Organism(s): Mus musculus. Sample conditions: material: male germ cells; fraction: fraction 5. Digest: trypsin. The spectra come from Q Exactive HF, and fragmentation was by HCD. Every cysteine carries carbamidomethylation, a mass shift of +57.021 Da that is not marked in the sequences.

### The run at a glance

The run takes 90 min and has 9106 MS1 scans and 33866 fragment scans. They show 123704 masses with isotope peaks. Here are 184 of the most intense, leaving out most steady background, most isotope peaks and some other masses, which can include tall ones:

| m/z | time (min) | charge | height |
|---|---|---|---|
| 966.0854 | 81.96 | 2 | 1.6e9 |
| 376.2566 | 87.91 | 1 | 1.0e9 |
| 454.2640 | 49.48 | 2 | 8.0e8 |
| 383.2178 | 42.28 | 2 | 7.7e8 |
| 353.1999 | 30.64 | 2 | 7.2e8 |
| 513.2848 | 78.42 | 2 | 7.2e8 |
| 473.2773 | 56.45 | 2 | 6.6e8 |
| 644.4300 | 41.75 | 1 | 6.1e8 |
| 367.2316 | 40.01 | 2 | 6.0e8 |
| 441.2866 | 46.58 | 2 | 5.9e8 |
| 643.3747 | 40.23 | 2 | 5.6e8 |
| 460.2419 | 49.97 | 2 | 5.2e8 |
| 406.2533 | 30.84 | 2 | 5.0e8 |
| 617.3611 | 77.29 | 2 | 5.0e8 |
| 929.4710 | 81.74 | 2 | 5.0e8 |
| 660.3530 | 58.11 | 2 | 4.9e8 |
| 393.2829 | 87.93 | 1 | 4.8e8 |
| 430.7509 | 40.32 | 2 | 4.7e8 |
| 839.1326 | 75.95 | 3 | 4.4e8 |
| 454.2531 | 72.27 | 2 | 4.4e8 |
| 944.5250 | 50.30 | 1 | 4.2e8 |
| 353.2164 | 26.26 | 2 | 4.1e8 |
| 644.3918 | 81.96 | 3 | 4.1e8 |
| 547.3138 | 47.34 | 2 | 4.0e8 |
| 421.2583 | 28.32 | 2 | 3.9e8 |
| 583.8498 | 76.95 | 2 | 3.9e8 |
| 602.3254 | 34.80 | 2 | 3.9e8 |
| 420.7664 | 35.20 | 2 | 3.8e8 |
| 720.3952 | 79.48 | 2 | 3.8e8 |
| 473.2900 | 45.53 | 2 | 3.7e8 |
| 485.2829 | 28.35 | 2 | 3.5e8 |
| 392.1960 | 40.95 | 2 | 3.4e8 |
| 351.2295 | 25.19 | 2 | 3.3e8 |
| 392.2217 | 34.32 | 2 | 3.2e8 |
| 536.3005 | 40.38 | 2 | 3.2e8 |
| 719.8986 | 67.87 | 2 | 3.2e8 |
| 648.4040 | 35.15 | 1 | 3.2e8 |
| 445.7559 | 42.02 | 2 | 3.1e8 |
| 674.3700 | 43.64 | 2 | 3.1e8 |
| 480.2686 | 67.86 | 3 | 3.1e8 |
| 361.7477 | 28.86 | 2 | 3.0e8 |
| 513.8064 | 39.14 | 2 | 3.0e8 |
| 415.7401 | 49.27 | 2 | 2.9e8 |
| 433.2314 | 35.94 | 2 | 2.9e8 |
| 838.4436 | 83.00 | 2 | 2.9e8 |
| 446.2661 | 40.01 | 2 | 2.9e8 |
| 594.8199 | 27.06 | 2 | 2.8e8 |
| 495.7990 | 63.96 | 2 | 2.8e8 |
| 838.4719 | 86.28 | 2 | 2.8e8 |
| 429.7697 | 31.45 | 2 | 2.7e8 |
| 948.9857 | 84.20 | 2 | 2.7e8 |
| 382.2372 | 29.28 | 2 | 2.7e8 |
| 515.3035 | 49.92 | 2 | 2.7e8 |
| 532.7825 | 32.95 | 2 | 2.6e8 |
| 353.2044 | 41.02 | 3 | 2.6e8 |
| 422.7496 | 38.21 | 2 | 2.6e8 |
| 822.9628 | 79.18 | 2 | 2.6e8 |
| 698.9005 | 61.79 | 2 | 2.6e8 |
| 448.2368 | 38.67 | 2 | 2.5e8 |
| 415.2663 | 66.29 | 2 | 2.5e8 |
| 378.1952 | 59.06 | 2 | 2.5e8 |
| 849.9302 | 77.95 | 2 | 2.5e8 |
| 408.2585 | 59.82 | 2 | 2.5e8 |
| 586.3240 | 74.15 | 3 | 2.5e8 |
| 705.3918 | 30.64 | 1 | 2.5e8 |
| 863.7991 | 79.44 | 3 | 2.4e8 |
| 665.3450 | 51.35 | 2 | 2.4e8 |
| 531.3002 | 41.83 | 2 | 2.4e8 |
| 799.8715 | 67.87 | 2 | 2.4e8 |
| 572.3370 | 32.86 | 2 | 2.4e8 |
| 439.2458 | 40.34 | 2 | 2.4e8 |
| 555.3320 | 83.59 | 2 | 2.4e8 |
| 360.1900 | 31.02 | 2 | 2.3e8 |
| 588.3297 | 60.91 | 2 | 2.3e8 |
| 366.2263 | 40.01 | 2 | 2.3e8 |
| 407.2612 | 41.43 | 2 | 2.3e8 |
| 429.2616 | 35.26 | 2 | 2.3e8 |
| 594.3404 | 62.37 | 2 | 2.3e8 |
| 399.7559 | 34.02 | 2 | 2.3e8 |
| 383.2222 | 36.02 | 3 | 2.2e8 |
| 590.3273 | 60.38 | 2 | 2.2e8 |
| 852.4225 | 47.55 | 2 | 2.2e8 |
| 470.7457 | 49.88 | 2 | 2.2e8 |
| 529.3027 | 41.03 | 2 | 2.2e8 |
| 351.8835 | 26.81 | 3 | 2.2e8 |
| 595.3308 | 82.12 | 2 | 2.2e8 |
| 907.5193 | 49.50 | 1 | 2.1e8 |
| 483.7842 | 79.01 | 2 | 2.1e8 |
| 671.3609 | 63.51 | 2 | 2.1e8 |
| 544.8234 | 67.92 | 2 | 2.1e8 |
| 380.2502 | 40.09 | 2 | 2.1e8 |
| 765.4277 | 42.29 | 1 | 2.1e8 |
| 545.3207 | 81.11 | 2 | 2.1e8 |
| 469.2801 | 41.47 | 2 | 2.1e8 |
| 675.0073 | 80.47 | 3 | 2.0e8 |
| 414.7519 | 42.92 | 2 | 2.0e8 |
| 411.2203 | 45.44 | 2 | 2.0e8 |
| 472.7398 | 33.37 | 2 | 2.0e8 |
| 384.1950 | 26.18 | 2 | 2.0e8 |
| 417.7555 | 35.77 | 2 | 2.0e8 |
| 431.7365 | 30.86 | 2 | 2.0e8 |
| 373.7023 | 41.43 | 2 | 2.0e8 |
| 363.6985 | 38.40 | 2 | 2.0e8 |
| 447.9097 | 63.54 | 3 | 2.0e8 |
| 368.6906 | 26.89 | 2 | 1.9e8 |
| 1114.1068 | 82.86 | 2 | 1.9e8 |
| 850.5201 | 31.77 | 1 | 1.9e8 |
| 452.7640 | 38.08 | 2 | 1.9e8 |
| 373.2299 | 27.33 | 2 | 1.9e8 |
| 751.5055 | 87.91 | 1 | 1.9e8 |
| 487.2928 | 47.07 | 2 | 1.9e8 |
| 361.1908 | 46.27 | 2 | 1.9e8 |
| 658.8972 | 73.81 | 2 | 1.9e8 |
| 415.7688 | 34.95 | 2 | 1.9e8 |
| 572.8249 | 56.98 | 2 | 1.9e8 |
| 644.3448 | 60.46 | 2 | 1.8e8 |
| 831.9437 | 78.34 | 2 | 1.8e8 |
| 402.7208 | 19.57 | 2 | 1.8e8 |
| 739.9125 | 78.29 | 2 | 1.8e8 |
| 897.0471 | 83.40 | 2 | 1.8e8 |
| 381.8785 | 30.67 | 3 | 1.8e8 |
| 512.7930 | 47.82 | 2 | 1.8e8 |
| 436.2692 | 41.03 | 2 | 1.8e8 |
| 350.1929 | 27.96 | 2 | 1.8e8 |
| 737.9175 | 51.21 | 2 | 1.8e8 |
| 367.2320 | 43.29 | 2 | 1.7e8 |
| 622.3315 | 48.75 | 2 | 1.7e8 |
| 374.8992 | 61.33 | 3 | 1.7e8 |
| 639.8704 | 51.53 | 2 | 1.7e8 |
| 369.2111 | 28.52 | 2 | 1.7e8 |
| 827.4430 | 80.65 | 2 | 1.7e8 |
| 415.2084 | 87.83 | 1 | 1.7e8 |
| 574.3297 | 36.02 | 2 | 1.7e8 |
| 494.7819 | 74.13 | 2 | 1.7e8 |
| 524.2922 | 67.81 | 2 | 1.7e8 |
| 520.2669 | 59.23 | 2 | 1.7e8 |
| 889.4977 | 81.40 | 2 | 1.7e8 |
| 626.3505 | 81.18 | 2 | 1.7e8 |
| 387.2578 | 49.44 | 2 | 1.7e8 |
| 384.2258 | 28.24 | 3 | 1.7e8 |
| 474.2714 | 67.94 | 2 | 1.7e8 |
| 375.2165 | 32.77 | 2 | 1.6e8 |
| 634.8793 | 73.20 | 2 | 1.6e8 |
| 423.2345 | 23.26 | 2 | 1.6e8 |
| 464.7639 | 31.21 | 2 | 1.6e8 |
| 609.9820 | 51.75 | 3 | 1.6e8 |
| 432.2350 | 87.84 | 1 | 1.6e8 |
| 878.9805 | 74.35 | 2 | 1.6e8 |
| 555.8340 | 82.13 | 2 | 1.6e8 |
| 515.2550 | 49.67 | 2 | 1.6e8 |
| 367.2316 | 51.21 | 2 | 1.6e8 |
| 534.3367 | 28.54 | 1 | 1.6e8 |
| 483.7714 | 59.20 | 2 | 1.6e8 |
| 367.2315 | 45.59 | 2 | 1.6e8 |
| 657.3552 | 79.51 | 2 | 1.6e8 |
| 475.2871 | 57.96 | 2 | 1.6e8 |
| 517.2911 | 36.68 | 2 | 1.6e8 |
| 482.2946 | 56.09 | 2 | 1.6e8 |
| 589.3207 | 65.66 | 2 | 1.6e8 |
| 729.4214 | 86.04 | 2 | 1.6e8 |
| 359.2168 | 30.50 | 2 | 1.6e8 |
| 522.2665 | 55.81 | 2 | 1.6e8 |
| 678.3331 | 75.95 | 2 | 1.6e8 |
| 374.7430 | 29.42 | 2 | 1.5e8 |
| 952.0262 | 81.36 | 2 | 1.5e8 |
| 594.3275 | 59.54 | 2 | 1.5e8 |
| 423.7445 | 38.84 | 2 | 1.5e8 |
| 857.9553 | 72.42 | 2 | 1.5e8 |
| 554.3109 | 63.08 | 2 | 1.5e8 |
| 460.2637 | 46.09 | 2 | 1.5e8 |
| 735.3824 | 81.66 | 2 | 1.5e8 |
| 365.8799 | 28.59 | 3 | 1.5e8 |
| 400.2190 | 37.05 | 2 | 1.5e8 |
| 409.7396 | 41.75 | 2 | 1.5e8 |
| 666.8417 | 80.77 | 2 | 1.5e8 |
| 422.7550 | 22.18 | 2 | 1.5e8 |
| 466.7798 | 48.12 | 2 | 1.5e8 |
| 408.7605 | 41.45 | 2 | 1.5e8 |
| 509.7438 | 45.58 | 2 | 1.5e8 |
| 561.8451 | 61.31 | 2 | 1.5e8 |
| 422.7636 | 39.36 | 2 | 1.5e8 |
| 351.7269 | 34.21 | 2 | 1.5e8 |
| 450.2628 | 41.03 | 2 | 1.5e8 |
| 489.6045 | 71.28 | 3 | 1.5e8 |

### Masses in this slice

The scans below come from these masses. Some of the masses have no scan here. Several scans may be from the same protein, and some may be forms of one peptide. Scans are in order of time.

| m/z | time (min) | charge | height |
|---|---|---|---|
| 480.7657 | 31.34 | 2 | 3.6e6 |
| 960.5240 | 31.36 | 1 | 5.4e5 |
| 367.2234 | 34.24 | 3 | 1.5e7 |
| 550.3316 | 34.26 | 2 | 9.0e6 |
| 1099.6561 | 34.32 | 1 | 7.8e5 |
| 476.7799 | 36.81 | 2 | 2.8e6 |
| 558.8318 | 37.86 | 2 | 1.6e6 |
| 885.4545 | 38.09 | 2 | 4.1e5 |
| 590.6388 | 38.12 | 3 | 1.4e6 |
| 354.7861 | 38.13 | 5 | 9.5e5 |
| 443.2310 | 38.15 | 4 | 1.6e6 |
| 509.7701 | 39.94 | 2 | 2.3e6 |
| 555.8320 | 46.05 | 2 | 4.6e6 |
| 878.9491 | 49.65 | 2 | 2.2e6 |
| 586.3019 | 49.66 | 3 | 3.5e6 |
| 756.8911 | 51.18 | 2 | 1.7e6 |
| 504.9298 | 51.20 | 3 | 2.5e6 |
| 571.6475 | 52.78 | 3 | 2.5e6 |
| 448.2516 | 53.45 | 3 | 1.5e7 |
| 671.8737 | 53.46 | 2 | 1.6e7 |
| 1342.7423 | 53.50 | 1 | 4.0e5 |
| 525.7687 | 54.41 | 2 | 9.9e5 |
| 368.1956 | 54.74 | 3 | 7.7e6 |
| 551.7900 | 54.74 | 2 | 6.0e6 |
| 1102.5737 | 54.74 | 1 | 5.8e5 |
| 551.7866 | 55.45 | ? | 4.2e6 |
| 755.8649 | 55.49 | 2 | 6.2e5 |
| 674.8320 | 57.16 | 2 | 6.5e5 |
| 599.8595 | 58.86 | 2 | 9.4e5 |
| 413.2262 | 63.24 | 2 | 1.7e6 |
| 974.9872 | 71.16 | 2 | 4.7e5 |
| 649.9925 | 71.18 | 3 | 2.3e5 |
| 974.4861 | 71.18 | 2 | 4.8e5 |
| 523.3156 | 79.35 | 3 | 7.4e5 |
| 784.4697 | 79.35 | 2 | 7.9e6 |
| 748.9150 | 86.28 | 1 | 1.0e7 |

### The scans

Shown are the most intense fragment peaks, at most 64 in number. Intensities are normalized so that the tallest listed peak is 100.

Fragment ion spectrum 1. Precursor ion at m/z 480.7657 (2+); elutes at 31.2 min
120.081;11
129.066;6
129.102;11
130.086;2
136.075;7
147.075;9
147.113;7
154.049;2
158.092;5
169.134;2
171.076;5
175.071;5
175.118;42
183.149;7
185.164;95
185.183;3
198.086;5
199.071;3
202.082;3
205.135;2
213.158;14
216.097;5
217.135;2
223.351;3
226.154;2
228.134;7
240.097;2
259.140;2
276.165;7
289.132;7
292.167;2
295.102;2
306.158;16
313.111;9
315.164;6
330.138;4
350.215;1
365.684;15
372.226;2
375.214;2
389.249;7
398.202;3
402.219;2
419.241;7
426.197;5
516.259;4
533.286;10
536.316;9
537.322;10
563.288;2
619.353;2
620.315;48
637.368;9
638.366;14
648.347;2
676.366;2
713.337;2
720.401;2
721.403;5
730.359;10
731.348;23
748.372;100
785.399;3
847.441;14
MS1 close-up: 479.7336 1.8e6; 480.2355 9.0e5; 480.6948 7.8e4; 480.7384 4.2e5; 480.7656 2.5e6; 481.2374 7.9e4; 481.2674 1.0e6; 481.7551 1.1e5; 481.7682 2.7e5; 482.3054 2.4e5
Fragment annotation: y1 +R at 175.12, y2 +M at 306.16, y3 +L at 419.24, y4 +N at 533.29, y5 +S at 620.32, y6 +Q at 748.37, y7 +V at 847.44, b2 +LV at 213.16, y1-NH3 at 158.09, y2-NH3 at 289.13, y3-NH3 at 402.22, y4-NH3 at 516.26, y6-H2O at 730.36, y6-NH3 at 731.35, y6-H2O++ at 365.68, b6-H2O at 637.37, a2 at 185.16, internal-QS-H2O at 198.09, internal-SN at 202.08, internal-QS at 216.10, internal-VQ at 228.13, internal-VQS at 315.16, internal-QSN at 330.14
Call: LVQSNLMR, firm

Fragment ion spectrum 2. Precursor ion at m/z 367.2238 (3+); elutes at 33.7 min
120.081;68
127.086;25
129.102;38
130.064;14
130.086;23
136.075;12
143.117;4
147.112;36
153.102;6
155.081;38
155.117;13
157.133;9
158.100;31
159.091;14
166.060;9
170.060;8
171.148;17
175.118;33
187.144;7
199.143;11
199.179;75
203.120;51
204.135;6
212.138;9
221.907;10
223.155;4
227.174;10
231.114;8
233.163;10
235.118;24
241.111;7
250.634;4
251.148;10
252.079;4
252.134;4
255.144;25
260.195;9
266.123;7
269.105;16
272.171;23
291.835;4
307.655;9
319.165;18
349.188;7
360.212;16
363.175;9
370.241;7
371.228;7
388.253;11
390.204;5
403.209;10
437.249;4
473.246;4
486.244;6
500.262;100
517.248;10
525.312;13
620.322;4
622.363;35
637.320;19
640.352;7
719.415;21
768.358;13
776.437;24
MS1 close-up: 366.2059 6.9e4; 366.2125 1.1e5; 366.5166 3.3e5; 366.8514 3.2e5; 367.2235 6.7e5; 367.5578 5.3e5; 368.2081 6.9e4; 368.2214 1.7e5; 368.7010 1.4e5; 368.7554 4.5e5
Fragment annotation: y1 +K at 147.11, y2 +L at 260.20, y3 +Q at 388.25, y4 +H at 525.31, y5 +P at 622.36, y6 +P at 719.42, y6++ at 360.21, y7 +G at 776.44, y8++ +P at 437.25, y8+++ at 291.84, b2 +LL at 227.17, y1-H2O at 129.10, y1-NH3 at 130.09, y3-H2O at 370.24, y3-NH3 at 371.23, a2 at 199.18, internal-PGP at 252.13, internal-PHQ at 363.18, internal-PGPPH at 486.24
Call: LLPGPPHQLK, firm

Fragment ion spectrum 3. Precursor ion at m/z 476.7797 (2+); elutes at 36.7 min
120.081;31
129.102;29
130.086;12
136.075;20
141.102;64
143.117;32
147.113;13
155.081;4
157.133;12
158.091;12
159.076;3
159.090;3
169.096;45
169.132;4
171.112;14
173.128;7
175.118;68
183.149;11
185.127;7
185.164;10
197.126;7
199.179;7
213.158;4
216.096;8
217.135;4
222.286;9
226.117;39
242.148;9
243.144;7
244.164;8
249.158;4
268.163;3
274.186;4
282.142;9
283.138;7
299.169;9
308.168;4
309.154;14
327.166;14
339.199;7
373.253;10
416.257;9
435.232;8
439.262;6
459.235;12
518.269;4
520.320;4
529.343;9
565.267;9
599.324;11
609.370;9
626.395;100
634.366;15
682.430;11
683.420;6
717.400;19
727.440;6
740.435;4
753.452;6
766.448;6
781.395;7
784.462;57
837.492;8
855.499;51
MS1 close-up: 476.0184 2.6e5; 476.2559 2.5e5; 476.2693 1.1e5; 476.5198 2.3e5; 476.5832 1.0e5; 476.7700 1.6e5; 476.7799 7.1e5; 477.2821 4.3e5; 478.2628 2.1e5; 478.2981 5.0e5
Fragment annotation: y1 +R at 175.12, y4 +GAL at 416.26, y5 +I at 529.34, y6 +P at 626.40, y7 +T at 727.44, y8 +G at 784.46, y9 +A at 855.50, b2 +PA at 169.10, b3 +G at 226.12, b4 +T at 327.17, y1-NH3 at 158.09, y6-NH3 at 609.37, y8-H2O at 766.45, y9-H2O at 837.49, b4-H2O at 309.15, a2 at 141.10, a4 at 299.17, internal-IG-CO at 143.12, internal-AL-CO at 157.13, internal-GT at 159.08, internal-IG at 171.11, internal-AL at 185.13, internal-IGA at 242.15, internal-PIG at 268.16, internal-PIGA at 339.20
Call: PAGTPIGALR, firm

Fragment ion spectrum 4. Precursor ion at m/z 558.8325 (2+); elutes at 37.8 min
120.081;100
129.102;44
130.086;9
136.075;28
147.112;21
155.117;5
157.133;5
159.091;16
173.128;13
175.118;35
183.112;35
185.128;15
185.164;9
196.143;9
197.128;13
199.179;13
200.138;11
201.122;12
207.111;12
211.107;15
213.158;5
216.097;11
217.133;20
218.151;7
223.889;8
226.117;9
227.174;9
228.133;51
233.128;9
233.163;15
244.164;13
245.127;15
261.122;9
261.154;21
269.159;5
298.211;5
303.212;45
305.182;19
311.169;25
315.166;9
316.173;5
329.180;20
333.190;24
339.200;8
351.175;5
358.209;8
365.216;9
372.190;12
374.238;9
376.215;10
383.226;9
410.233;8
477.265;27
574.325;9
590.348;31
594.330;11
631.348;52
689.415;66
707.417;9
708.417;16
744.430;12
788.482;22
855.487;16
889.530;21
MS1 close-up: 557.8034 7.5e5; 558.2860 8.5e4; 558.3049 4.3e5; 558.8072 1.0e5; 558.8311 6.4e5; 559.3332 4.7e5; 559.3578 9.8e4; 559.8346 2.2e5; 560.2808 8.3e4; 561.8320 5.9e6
Fragment annotation: y1 +K at 147.11, y2 +A at 218.15, y3 +S at 305.18, y4 +A at 376.22, y5 +T at 477.27, y6 +I at 590.35, y7 +V at 689.42, y8 +V at 788.48, y9 +T at 889.53, b2 +LN at 228.13, b3 +T at 329.18, y1-H2O at 129.10, y1-NH3 at 130.09, y2-NH3 at 201.12, y4-H2O at 358.21, b2-NH3 at 211.11, b3-H2O at 311.17, b4-H2O at 410.23, a2 at 200.14, internal-NTV at 315.17
Call: LNTVVITASAK, firm

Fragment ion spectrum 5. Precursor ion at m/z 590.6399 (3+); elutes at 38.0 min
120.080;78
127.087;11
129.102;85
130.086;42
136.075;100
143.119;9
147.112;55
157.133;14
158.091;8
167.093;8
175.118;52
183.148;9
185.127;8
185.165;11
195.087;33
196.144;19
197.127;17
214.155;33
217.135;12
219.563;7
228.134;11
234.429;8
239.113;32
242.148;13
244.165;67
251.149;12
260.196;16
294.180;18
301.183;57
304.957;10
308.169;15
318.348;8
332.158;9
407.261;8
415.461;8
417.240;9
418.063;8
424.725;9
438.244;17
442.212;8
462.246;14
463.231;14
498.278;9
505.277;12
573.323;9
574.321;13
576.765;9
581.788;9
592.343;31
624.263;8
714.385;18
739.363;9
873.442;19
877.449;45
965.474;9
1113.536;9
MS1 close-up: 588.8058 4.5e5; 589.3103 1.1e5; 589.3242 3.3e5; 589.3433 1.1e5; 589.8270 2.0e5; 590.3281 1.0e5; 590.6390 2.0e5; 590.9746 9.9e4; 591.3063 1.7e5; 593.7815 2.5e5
Fragment annotation: y1 +K at 147.11, y2 +P at 244.17, y3 +G at 301.18, y4 +H at 438.24, y6 +YI at 714.39, y7 +Y at 877.45, b2 +QL at 242.15, y1-H2O at 129.10, y1-NH3 at 130.09, b4-H2O at 462.25, b4-NH3 at 463.23, b6-NH3 at 739.36, a2 at 214.16, internal-HG-CO at 167.09, internal-HG at 195.09, internal-TH at 239.11, internal-HI at 251.15, internal-IHG at 308.17, Y immonium at 136.08
Call: QLTHIYHYYIHGPK, firm

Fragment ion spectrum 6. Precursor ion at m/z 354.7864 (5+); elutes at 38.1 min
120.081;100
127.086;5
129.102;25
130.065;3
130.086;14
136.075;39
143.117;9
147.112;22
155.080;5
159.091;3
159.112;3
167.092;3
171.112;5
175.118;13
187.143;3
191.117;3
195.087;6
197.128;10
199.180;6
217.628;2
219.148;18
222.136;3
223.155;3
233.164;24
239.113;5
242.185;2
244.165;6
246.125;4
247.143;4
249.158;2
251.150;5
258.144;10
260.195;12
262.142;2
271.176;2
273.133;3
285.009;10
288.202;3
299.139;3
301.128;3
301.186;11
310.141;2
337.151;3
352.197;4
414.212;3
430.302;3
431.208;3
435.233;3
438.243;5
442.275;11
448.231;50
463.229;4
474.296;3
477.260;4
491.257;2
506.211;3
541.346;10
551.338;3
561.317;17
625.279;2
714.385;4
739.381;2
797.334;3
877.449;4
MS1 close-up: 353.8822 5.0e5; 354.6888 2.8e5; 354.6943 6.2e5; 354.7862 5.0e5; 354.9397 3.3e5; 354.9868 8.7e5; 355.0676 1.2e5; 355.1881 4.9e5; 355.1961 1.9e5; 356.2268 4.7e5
Same neutral mass as scan 5, at another charge and at about the same time. The peaks in common include scan 5's y1, y2, y3, y4, y6 and y7.
Fragment annotation: y1 +K at 147.11, y2 +P at 244.17, y3 +G at 301.19, y4 +H at 438.24, y5 +I at 551.34, y6 +Y at 714.39, y7 +Y at 877.45, y1-H2O at 129.10, y1-NH3 at 130.09, b4-NH3 at 463.23, b6-NH3 at 739.38, internal-LTH at 352.20, internal-HIY at 414.21, Y immonium at 136.08
Call: QLTHIYHYYIHGPK, firm

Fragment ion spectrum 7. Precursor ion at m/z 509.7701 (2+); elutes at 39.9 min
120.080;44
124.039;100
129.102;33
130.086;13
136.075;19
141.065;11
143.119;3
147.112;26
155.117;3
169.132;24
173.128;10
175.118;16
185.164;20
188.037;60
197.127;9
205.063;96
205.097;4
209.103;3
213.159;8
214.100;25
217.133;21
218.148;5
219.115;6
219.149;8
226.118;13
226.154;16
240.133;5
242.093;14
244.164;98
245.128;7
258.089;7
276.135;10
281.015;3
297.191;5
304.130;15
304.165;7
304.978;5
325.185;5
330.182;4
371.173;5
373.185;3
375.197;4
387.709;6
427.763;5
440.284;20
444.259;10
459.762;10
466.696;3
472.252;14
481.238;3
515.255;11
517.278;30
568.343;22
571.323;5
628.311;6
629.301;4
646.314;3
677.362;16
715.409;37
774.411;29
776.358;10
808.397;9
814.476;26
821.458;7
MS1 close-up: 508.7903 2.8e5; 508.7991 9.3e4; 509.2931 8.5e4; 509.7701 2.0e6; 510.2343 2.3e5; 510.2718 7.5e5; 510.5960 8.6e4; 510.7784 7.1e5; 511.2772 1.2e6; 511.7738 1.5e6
Fragment annotation: y1 +K at 147.11, y2 +P at 244.16, y4 +PV at 440.28, y6 +GA at 568.34, y7 +F at 715.41, y8 +V at 814.48, b2 +GM(ox) at 205.06, b3 +V at 304.13, y1-H2O at 129.10, y1-NH3 at 130.09, y2-H2O at 226.15, b2-CH4SO at 141.07, b3-CH4SO at 240.13, b6-CH4SO at 515.26, a3 at 276.14, internal-GAP at 226.12, internal-VFG at 304.17, internal-GAPV at 325.19, internal-FGAP at 373.19, internal-VFGA at 375.20, F immonium at 120.08
Call: GM(ox)VFGAPVPK, firm

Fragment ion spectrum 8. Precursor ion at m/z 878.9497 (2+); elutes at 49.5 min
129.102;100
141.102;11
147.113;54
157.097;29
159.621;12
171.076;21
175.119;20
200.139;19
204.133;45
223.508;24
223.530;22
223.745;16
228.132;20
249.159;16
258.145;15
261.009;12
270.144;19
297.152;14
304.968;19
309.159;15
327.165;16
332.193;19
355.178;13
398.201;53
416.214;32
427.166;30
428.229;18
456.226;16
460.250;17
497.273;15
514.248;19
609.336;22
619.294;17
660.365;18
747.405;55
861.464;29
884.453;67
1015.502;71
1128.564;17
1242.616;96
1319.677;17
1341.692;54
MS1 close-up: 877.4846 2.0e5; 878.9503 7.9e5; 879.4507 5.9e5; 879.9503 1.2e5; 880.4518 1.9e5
Fragment annotation: y1 +K at 147.11, y2 +G at 204.13, y3 +Q at 332.19, y4 +Q at 460.25, y6 +SL at 660.37, y7 +S at 747.41, y8 +H at 884.45, y9 +M at 1015.50, y10 +I at 1128.56, y11 +N at 1242.62, y12 +V at 1341.69, b2 +GV at 157.10, b3 +T at 258.15, b5 +SA at 416.21, b4-H2O at 327.17, b5-H2O at 398.20, b6-H2O at 497.27, a2 at 129.10, internal-NI-CO at 200.14, internal-NI at 228.13
Call: GVTSAVNIMHSSLQQGK, firm

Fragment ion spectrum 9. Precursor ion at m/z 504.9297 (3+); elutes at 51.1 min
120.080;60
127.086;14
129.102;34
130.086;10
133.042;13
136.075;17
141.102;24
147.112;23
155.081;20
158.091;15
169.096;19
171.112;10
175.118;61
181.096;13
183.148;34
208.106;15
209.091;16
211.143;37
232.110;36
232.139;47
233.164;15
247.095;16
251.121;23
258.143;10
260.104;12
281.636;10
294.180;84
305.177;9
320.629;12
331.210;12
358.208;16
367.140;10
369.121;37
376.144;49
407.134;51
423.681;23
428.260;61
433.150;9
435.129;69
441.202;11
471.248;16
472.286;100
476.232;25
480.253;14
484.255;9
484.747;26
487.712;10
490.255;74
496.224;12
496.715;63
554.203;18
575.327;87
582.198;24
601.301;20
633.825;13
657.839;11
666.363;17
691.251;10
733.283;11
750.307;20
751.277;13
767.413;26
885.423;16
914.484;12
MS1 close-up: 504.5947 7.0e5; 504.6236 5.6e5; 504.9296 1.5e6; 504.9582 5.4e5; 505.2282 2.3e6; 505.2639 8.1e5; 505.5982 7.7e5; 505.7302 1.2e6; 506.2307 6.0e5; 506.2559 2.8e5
Fragment annotation: y1 +R at 175.12, y4 +PSL at 472.29, y5++ +H at 305.18, y6 +G at 666.36, y7 +T at 767.41, y8 +F at 914.48, y1-NH3 at 158.09, y3-NH3 at 358.21, b2-H2O at 208.11, b2-NH3 at 209.09, b3-NH3 at 369.12, b8-H2O at 885.42, F immonium at 120.08, C(cam) immonium at 133.04
Call: QPCVLFTGHPSLR with an M+1 precursor, firm

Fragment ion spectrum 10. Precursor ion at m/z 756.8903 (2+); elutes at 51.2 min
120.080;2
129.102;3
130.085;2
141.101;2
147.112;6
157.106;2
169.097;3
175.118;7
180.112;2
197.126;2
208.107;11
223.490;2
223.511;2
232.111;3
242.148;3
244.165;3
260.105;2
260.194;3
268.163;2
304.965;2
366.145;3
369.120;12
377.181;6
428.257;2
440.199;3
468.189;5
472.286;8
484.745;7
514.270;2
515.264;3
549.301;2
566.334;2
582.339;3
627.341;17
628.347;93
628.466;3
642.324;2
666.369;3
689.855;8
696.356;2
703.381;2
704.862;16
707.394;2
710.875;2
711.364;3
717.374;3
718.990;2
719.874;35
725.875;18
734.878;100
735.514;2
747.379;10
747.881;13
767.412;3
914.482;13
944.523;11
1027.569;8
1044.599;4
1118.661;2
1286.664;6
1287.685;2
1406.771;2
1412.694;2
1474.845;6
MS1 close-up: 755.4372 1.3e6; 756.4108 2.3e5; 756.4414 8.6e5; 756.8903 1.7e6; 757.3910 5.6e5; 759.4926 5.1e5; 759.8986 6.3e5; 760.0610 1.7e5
Fragment annotation: y1 +R at 175.12, y4 +PSL at 472.29, y6 +GH at 666.37, y7 +T at 767.41, y8 +F at 914.48, y9 +L at 1027.57, y11 +CV at 1286.66, y1-H2O at 157.11, b2-H2O at 208.11, b3-NH3 at 369.12, b4-NH3 at 468.19, p-H2O++ at 747.38, p-NH3++ at 747.88, F immonium at 120.08
Call: QPCVLFTGHPSLR with an M+1 precursor, firm

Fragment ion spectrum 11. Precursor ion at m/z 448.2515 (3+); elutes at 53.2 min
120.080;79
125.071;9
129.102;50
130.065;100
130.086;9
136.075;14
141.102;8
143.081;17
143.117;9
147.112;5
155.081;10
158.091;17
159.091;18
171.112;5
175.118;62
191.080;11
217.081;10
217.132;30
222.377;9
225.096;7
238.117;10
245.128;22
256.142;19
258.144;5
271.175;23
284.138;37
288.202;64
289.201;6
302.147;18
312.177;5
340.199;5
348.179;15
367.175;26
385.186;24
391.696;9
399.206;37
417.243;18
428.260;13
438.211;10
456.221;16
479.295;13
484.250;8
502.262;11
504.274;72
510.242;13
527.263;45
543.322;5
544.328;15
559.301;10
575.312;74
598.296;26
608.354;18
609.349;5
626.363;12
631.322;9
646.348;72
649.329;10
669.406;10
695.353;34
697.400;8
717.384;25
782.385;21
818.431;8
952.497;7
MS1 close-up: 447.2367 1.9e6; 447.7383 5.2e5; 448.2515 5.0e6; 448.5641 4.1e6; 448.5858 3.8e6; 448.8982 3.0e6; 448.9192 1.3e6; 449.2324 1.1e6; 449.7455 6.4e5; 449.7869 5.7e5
Fragment annotation: y1 +R at 175.12, y2 +L at 288.20, y3 +E at 417.24, y4 +S at 504.27, y5 +A at 575.31, y6 +A at 646.35, y7 +A at 717.38, y8 +T at 818.43, b5 at 626.36, b6 +A at 697.40, y1-NH3 at 158.09, y2-NH3 at 271.18, b5-H2O at 608.35, b6-H2O++ at 340.20, a6 at 669.41, internal-PWT-H2O at 367.18, internal-PWT at 385.19, internal-PWTA at 456.22, internal-PWTAAA at 598.30, W immonium at 159.09
Call: KIPWTAAASELR, firm
Likely also present: FPFGISPAQSHR, 3+, precursor 448.56. Ions: b2 at 245.13, y2 at 312.18, y3 at 399.21, y4 at 527.26, b6 at 649.33, y6 at 695.35, y7 at 782.39, y9 at 952.50

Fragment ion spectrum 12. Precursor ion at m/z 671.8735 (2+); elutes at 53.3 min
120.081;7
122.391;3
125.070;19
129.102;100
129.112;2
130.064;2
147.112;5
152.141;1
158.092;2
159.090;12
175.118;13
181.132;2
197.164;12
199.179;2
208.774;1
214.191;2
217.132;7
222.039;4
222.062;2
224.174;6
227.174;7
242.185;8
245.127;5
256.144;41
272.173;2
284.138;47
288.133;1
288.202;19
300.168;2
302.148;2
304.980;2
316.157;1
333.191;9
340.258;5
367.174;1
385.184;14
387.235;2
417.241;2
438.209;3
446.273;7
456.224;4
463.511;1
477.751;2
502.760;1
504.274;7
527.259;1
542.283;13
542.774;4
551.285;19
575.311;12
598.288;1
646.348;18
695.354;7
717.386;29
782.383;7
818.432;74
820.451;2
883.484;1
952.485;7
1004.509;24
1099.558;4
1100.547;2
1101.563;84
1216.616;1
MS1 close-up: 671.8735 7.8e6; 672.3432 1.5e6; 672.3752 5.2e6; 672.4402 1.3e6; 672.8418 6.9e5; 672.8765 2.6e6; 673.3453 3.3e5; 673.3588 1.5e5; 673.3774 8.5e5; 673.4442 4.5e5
Same neutral mass as scan 11, at another charge and at about the same time. Shared peaks include that scan's y1, y2, y3, y4, y5, y6, y7 and y8.
Fragment annotation: y1 +R at 175.12, y2 +L at 288.20, y3 +E at 417.24, y4 +S at 504.27, y5 +A at 575.31, y6 +A at 646.35, y7 +A at 717.39, y8 +T at 818.43, y9 +W at 1004.51, y9++ at 502.76, y10 +P at 1101.56, y10++ at 551.29, b2 +KI at 242.19, y1-NH3 at 158.09, y10-H2O++ at 542.28, y10-NH3++ at 542.77, b2-H2O at 224.17, a2 at 214.19, internal-PW-CO at 256.14, internal-PW at 284.14, internal-WT at 288.13, internal-PWT-H2O at 367.17, internal-PWT at 385.18, internal-PWTA at 456.22, internal-PWTAA at 527.26, R immonium at 129.11, W immonium at 159.09
Call: KIPWTAAASELR, firm

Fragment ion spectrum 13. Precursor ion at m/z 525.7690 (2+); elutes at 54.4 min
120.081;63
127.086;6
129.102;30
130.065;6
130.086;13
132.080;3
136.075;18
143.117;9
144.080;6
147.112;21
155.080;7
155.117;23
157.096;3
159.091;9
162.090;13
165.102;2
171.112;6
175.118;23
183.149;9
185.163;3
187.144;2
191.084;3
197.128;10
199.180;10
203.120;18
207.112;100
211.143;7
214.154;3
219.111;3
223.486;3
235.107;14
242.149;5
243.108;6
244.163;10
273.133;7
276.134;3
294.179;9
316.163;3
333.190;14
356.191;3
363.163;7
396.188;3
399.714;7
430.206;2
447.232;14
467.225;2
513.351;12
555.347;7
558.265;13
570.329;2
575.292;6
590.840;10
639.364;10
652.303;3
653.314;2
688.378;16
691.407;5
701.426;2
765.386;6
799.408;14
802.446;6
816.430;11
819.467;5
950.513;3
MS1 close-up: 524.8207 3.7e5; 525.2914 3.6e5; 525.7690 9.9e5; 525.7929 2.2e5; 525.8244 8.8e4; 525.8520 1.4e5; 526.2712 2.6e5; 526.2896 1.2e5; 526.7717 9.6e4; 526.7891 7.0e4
Fragment annotation: y1 +K at 147.11, y2 +W at 333.19, y3 +N at 447.23, y4 +Q at 575.29, y5 +L at 688.38, y6 +Q at 816.43, b2 +SF at 235.11, b3 +Q at 363.16, y1-H2O at 129.10, y1-NH3 at 130.09, y2-NH3 at 316.16, y3-NH3 at 430.21, y4-NH3 at 558.27, y6-NH3 at 799.41, a2 at 207.11, internal-QL-CO at 214.15, internal-QL at 242.15, internal-QN at 243.11, internal-FQ at 276.13, internal-LQN at 356.19, F immonium at 120.08, W immonium at 159.09
Call: SFQLQNWK, firm

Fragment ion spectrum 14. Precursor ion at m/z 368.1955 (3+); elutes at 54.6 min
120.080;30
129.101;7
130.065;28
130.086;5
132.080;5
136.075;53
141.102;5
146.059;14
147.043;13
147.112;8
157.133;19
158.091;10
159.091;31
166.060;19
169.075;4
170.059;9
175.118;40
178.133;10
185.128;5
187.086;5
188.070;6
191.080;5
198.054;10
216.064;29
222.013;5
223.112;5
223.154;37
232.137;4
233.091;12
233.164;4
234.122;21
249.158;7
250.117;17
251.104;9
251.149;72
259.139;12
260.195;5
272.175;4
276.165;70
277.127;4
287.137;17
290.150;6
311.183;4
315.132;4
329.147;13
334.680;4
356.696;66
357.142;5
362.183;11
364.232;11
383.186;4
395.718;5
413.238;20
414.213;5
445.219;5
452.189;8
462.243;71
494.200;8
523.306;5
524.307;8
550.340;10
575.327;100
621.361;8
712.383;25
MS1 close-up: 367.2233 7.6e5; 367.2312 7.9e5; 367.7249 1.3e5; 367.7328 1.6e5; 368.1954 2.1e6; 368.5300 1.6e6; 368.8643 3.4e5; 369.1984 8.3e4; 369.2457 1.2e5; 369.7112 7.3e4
Fragment annotation: y1 +R at 175.12, y2 +T at 276.17, y3 +W at 462.24, y4 +L at 575.33, y5 +H at 712.38, y5++ at 356.70, y6++ +L at 413.24, b6++ at 414.21, y1-NH3 at 158.09, y2-NH3 at 259.14, y3-NH3 at 445.22, y3-NH3++ at 223.11, a2 at 250.12, internal-LH-CO at 223.15, internal-LH at 251.15, internal-LHL at 364.23, Y immonium at 136.08, W immonium at 159.09
Call: NYLHLWTR, firm

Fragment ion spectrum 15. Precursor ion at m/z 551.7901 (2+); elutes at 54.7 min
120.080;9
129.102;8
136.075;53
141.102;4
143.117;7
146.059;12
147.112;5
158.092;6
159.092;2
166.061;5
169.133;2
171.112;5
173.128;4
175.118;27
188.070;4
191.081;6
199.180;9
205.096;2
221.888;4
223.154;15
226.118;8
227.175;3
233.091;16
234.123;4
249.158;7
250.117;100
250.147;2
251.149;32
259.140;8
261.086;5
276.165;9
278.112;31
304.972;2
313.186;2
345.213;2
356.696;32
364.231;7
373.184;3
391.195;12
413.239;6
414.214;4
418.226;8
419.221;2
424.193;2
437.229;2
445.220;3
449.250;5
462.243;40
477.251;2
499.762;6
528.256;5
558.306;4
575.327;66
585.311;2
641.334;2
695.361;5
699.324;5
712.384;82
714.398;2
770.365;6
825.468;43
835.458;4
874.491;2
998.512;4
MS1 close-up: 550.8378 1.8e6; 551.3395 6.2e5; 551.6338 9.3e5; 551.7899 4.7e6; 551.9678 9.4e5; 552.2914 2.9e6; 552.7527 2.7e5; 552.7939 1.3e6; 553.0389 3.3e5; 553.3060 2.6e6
The same neutral mass as scan 14, in a different charge state and at about the same time. Shared peaks include that scan's b6++, y1, y2, y3, y4, y5, y5++ and y6++.
Fragment annotation: y1 +R at 175.12, y2 +T at 276.17, y3 +W at 462.24, y4 +L at 575.33, y5 +H at 712.38, y5++ at 356.70, y6 +L at 825.47, y6++ at 413.24, b2 +NY at 278.11, b3 +L at 391.20, b4 +H at 528.26, b5 +L at 641.33, b6++ +W at 414.21, y1-NH3 at 158.09, y2-NH3 at 259.14, y3-NH3 at 445.22, y4-NH3 at 558.31, y5-NH3 at 695.36, b2-NH3 at 261.09, b3-H2O at 373.18, a2 at 250.12, internal-LH-CO at 223.15, internal-LH at 251.15, internal-LHL at 364.23, internal-HLW at 437.23, Y immonium at 136.08, W immonium at 159.09
Call: NYLHLWTR, firm

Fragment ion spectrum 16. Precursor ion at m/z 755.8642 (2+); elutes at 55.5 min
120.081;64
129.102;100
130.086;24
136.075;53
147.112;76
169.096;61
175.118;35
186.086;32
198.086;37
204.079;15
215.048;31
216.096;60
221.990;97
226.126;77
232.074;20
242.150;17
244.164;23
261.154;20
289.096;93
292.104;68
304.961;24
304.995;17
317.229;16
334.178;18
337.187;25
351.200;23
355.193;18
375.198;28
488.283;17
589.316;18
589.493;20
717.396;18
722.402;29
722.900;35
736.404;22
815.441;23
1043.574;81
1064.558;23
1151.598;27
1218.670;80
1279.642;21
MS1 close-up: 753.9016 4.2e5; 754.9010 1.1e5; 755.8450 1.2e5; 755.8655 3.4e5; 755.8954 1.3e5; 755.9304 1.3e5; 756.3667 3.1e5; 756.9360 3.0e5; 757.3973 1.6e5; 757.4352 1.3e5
Fragment annotation: y1 +K at 147.11, y2 +N at 261.15, y3 +N at 375.20, y4 +L at 488.28, y5 +T at 589.32, y6 +Q at 717.40, y9 +SFI at 1064.56, y10 +S at 1151.60, y12 +GA at 1279.64, b2 +AC at 232.07, b3 +G at 289.10, y1-H2O at 129.10, y1-NH3 at 130.09, a2 at 204.08, internal-GAS-H2O at 198.09, internal-GAS at 216.10, F immonium at 120.08
Call: ACGASSFIQTLNNK, firm

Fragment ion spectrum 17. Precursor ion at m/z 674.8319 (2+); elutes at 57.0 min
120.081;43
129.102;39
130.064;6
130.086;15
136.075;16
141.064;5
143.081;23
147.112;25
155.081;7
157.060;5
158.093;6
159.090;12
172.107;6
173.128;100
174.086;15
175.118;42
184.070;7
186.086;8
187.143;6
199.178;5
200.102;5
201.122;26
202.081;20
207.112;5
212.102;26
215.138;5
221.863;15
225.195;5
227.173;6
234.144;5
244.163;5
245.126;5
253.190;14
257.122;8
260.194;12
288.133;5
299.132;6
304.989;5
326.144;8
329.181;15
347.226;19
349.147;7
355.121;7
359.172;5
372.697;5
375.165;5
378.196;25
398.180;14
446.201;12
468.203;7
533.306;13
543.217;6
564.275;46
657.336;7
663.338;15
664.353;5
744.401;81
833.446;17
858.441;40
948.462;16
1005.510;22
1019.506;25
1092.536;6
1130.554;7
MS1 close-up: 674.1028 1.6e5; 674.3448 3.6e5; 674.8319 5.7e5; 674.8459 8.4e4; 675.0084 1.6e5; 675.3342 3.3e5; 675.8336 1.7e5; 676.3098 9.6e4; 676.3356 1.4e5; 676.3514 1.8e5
Fragment annotation: y1 +K at 147.11, y2 +L at 260.19, y3 +S at 347.23, y4 +W at 533.31, y6 +PN at 744.40, y6++ at 372.70, y7 +N at 858.44, y8 +F at 1005.51, y9 +S at 1092.54, b2 +AA at 143.08, b3 +N at 257.12, y1-H2O at 129.10, y1-NH3 at 130.09, b4-H2O at 326.14, internal-NSF at 349.15, internal-FNP at 359.17, internal-PNW at 398.18, internal-SFNP at 446.20, F immonium at 120.08, W immonium at 159.09
Call: AANSFNPNWSLK, firm

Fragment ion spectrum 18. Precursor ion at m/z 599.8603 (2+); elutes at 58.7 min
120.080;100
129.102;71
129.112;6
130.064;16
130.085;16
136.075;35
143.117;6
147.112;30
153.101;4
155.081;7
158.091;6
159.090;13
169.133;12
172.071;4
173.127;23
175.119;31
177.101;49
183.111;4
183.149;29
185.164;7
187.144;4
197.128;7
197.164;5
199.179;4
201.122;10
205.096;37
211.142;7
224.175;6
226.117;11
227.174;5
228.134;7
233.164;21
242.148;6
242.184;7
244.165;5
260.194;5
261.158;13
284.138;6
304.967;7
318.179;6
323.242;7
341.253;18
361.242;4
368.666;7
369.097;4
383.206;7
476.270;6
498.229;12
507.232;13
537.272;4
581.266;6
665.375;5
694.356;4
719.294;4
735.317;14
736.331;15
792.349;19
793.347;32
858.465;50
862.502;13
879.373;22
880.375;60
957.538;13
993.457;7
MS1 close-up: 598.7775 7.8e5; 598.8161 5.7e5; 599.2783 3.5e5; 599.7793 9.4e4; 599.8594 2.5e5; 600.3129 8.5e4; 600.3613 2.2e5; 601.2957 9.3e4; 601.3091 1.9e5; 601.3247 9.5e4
Fragment annotation: y1 +K at 147.11, y2 +I at 260.19, y3 +T at 361.24, y4 +D at 476.27, y7 +PWV at 858.47, y8 +V at 957.54, b2 +KL at 242.18, b3 +V at 341.25, y1-H2O at 129.10, y1-NH3 at 130.09, b2-H2O at 224.18, b3-H2O at 323.24, W immonium at 159.09
Call: KLVPWVDTIK, firm

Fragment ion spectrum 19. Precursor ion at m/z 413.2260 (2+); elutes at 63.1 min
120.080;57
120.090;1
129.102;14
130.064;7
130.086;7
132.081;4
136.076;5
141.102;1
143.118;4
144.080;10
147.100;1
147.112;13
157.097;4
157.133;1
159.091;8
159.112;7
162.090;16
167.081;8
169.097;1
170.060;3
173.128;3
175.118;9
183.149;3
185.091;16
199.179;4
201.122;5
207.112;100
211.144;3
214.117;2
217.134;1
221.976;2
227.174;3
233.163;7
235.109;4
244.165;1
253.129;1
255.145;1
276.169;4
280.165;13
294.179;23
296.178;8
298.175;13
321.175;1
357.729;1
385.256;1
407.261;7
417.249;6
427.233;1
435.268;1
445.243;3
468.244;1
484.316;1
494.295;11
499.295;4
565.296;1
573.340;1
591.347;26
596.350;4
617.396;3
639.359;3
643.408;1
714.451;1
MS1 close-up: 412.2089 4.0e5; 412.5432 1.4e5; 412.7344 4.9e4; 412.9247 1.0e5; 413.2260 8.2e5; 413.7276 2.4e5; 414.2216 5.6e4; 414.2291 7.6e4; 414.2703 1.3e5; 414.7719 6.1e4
Fragment annotation: y1 +K at 147.11, y2 +F at 294.18, y3 +I at 407.26, y4 +S at 494.30, y5 +P at 591.35, y5++ at 296.18, b2 +SF at 235.11, y1-H2O at 129.10, y1-NH3 at 130.09, y2-H2O at 276.17, y5-H2O at 573.34, a2 at 207.11, internal-PS-CO at 157.10, internal-PS-H2O at 167.08, internal-SI-CO at 173.13, internal-PS at 185.09, internal-SI at 201.12, internal-PSI-H2O at 280.17, internal-PSI at 298.18, internal-FPSI at 445.24, F immonium at 120.08
Call: SFPSIFK, fair; or SFPSLFK, speculative
The I/L forms fit the peaks equally well.

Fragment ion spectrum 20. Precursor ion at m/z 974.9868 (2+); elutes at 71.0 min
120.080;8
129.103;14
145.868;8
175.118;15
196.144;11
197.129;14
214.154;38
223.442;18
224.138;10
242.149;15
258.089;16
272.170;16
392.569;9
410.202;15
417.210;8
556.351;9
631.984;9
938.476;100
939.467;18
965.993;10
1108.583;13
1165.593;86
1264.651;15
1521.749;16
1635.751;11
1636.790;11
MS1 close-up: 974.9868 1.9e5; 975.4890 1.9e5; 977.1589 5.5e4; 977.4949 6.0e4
Fragment annotation: y1 +R at 175.12, y2 +P at 272.17, y8 at 938.48, y10 +GL at 1108.58, y11 +G at 1165.59, y12 +V at 1264.65, y14 +PC at 1521.75, b2 +QL at 242.15, b2-H2O at 224.14, b5-NH3 at 410.20, a2 at 214.15, p-NH3++ at 965.99, internal-PC at 258.09, internal-ATFP at 417.21, F immonium at 120.08
Call: QLAGGPCVGGLPSYATFPR with an M+1 precursor, good

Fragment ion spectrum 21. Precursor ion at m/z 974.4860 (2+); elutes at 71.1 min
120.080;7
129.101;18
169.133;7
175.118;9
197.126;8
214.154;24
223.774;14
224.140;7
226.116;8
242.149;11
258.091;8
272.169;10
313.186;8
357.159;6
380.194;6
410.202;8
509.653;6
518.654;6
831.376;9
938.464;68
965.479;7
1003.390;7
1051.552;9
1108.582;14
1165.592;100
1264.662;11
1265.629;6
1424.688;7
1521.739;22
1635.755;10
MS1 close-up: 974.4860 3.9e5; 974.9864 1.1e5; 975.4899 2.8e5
Fragment annotation: y1 +R at 175.12, y2 +P at 272.17, y8 at 938.46, y9 +L at 1051.55, y10 +G at 1108.58, y11 +G at 1165.59, y12 +V at 1264.66, y13 +C at 1424.69, y14 +P at 1521.74, b2 +QL at 242.15, b3 +A at 313.19, b2-H2O at 224.14, b5-NH3 at 410.20, a2 at 214.15, p-H2O++ at 965.48, internal-PC at 258.09, internal-PCV at 357.16, F immonium at 120.08
Call: QLAGGPCVGGLPSYATFPR, firm

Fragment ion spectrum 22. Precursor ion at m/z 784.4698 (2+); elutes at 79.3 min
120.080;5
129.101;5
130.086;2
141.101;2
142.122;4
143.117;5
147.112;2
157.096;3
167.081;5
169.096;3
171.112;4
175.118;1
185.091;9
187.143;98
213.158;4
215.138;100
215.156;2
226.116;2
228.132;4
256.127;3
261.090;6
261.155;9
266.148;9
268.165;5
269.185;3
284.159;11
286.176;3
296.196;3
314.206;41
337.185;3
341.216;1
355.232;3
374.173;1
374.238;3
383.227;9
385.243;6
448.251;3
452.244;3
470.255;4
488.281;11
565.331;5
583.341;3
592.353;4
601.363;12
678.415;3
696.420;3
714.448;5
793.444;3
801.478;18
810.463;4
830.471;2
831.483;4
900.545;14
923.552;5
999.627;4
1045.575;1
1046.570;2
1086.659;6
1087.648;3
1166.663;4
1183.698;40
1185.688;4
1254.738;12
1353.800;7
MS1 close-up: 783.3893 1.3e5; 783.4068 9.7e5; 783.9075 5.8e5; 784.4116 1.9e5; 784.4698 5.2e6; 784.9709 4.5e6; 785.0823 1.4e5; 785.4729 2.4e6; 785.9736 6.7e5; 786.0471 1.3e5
Fragment annotation: y1 +K at 147.11, y2 +N at 261.16, y3 +I at 374.24, y4 +N at 488.28, y5 +L at 601.36, y6 +I at 714.45, y7 +S at 801.48, y8 +V at 900.55, y11 +PSV at 1183.70, y11++ at 592.35, y12 +A at 1254.74, y13 +V at 1353.80, b2 +TI at 215.14, b3 +V at 314.21, b4 +A at 385.24, y1-H2O at 129.10, y1-NH3 at 130.09, y11-NH3 at 1166.66, b3-H2O at 296.20, a2 at 187.14, internal-AP-CO at 141.10, internal-VA-CO at 143.12, internal-PS-CO at 157.10, internal-PS-H2O at 167.08, internal-AP at 169.10, internal-VA at 171.11, internal-PS at 185.09, internal-IV at 213.16, internal-LN at 228.13, internal-APS at 256.13, internal-PSV-H2O at 266.15, internal-VAP at 268.17, internal-PSV at 284.16, internal-SVV at 286.18, internal-ILN at 341.22, internal-PSVV at 383.23, internal-PSVVSI at 583.34
Call: TIVAPSVVSILNINK, firm

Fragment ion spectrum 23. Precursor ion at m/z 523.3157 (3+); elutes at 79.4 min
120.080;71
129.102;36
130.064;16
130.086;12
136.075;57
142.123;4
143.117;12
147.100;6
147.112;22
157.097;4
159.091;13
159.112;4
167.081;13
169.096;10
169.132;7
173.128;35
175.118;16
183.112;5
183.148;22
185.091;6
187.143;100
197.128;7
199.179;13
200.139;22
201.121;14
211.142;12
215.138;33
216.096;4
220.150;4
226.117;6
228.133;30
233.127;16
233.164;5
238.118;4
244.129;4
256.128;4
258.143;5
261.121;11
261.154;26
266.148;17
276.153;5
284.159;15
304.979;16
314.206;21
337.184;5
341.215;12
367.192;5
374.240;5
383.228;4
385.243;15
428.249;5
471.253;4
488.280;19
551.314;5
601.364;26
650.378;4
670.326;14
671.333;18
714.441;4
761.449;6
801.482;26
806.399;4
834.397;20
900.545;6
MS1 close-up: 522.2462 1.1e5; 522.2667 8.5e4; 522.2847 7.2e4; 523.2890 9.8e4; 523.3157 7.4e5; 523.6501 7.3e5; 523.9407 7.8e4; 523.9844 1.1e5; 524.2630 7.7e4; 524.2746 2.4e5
Same neutral mass as scan 22, in a different charge state and at about the same time. Shared peaks include scan 22's y1, y2, y3, y4, y5, y6, y7 and y8.
Fragment annotation: y1 +K at 147.11, y2 +N at 261.15, y3 +I at 374.24, y4 +N at 488.28, y5 +L at 601.36, y6 +I at 714.44, y7 +S at 801.48, y8 +V at 900.55, b2 +TI at 215.14, b3 +V at 314.21, b4 +A at 385.24, y1-H2O at 129.10, y1-NH3 at 130.09, y2-NH3 at 244.13, y4-NH3 at 471.25, b2-H2O at 197.13, b6-H2O at 551.31, b7-H2O at 650.38, a2 at 187.14, internal-APS-H2O at 238.12, internal-APS at 256.13, internal-PSV-H2O at 266.15, internal-PSV at 284.16, internal-ILN at 341.22, internal-PSVV at 383.23, internal-SILN at 428.25
Call: TIVAPSVVSILNINK, firm

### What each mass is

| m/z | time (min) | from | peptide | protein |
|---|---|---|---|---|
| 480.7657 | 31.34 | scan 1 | LVQSNLMR | Cog4 |
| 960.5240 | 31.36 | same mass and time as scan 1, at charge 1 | LVQSNLMR | Cog4 |
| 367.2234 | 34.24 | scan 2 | LLPGPPHQLK | Smchd1 |
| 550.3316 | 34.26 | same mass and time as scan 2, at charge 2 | LLPGPPHQLK | Smchd1 |
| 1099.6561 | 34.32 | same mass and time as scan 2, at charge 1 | LLPGPPHQLK | Smchd1 |
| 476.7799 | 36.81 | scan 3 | PAGTPIGALR | Smchd1 |
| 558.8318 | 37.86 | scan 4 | LNTVVITASAK | Tasor |
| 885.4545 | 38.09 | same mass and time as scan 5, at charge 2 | QLTHIYHYYIHGPK | Smchd1 |
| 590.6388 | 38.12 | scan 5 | QLTHIYHYYIHGPK | Smchd1 |
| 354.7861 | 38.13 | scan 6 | QLTHIYHYYIHGPK | Smchd1 |
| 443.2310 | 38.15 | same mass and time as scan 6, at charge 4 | QLTHIYHYYIHGPK | Smchd1 |
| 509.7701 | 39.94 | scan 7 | GM(ox)VFGAPVPK | Smchd1 |
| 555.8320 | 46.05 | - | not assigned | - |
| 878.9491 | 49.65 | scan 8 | GVTSAVNIMHSSLQQGK | Cog4 |
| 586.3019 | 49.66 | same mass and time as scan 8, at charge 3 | GVTSAVNIMHSSLQQGK | Cog4 |
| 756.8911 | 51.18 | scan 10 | QPCVLFTGHPSLR with an M+1 precursor | Ints9 |
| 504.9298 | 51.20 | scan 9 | QPCVLFTGHPSLR with an M+1 precursor | Ints9 |
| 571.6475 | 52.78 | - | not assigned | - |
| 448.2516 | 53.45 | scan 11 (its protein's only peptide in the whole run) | KIPWTAAASELR | Slirp (rests on one peptide) |
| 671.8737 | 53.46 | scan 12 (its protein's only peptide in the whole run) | KIPWTAAASELR | Slirp (rests on one peptide) |
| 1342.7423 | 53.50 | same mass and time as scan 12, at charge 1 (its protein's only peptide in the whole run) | KIPWTAAASELR | Slirp (rests on one peptide) |
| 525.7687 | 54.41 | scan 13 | SFQLQNWK | a variant or close relative of Ccdc112 |
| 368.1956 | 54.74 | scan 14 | NYLHLWTR | Smchd1 |
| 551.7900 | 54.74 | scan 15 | NYLHLWTR | Smchd1 |
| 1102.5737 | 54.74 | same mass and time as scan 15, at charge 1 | NYLHLWTR | Smchd1 |
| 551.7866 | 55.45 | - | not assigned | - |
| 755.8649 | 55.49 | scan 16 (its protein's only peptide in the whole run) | ACGASSFIQTLNNK | Prr14l (rests on one peptide) |
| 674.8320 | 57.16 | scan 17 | AANSFNPNWSLK | Rnf213 |
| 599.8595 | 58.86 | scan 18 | KLVPWVDTIK | Nipbl |
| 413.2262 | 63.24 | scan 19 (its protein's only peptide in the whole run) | SFPSIFK (I or L uncertain) | Arb2a (or a close relative) (rests on one peptide) |
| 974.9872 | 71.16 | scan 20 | QLAGGPCVGGLPSYATFPR with an M+1 precursor | Otud7b |
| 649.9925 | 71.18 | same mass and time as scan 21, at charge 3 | QLAGGPCVGGLPSYATFPR | Otud7b |
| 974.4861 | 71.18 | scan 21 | QLAGGPCVGGLPSYATFPR | Otud7b |
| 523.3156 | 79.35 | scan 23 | TIVAPSVVSILNINK | Kif11 |
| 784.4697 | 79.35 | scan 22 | TIVAPSVVSILNINK | Kif11 |
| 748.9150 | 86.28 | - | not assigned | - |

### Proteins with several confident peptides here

- Scans 1 and 8: 2 peptides of Conserved oligomeric Golgi complex subunit 4 (Cog4, Q8R1U1). These scans cover residues 333-340 and 512-528 of its 785 residues.
- Scans 2, 3, 5, 6, 7, 14 and 15: 5 peptides of Structural maintenance of chromosomes flexible hinge domain-containing protein 1 (Smchd1, Q6P5D8). These scans cover residues 337-358, 710-719, 922-931 and 1889-1898 of its 2007 residues.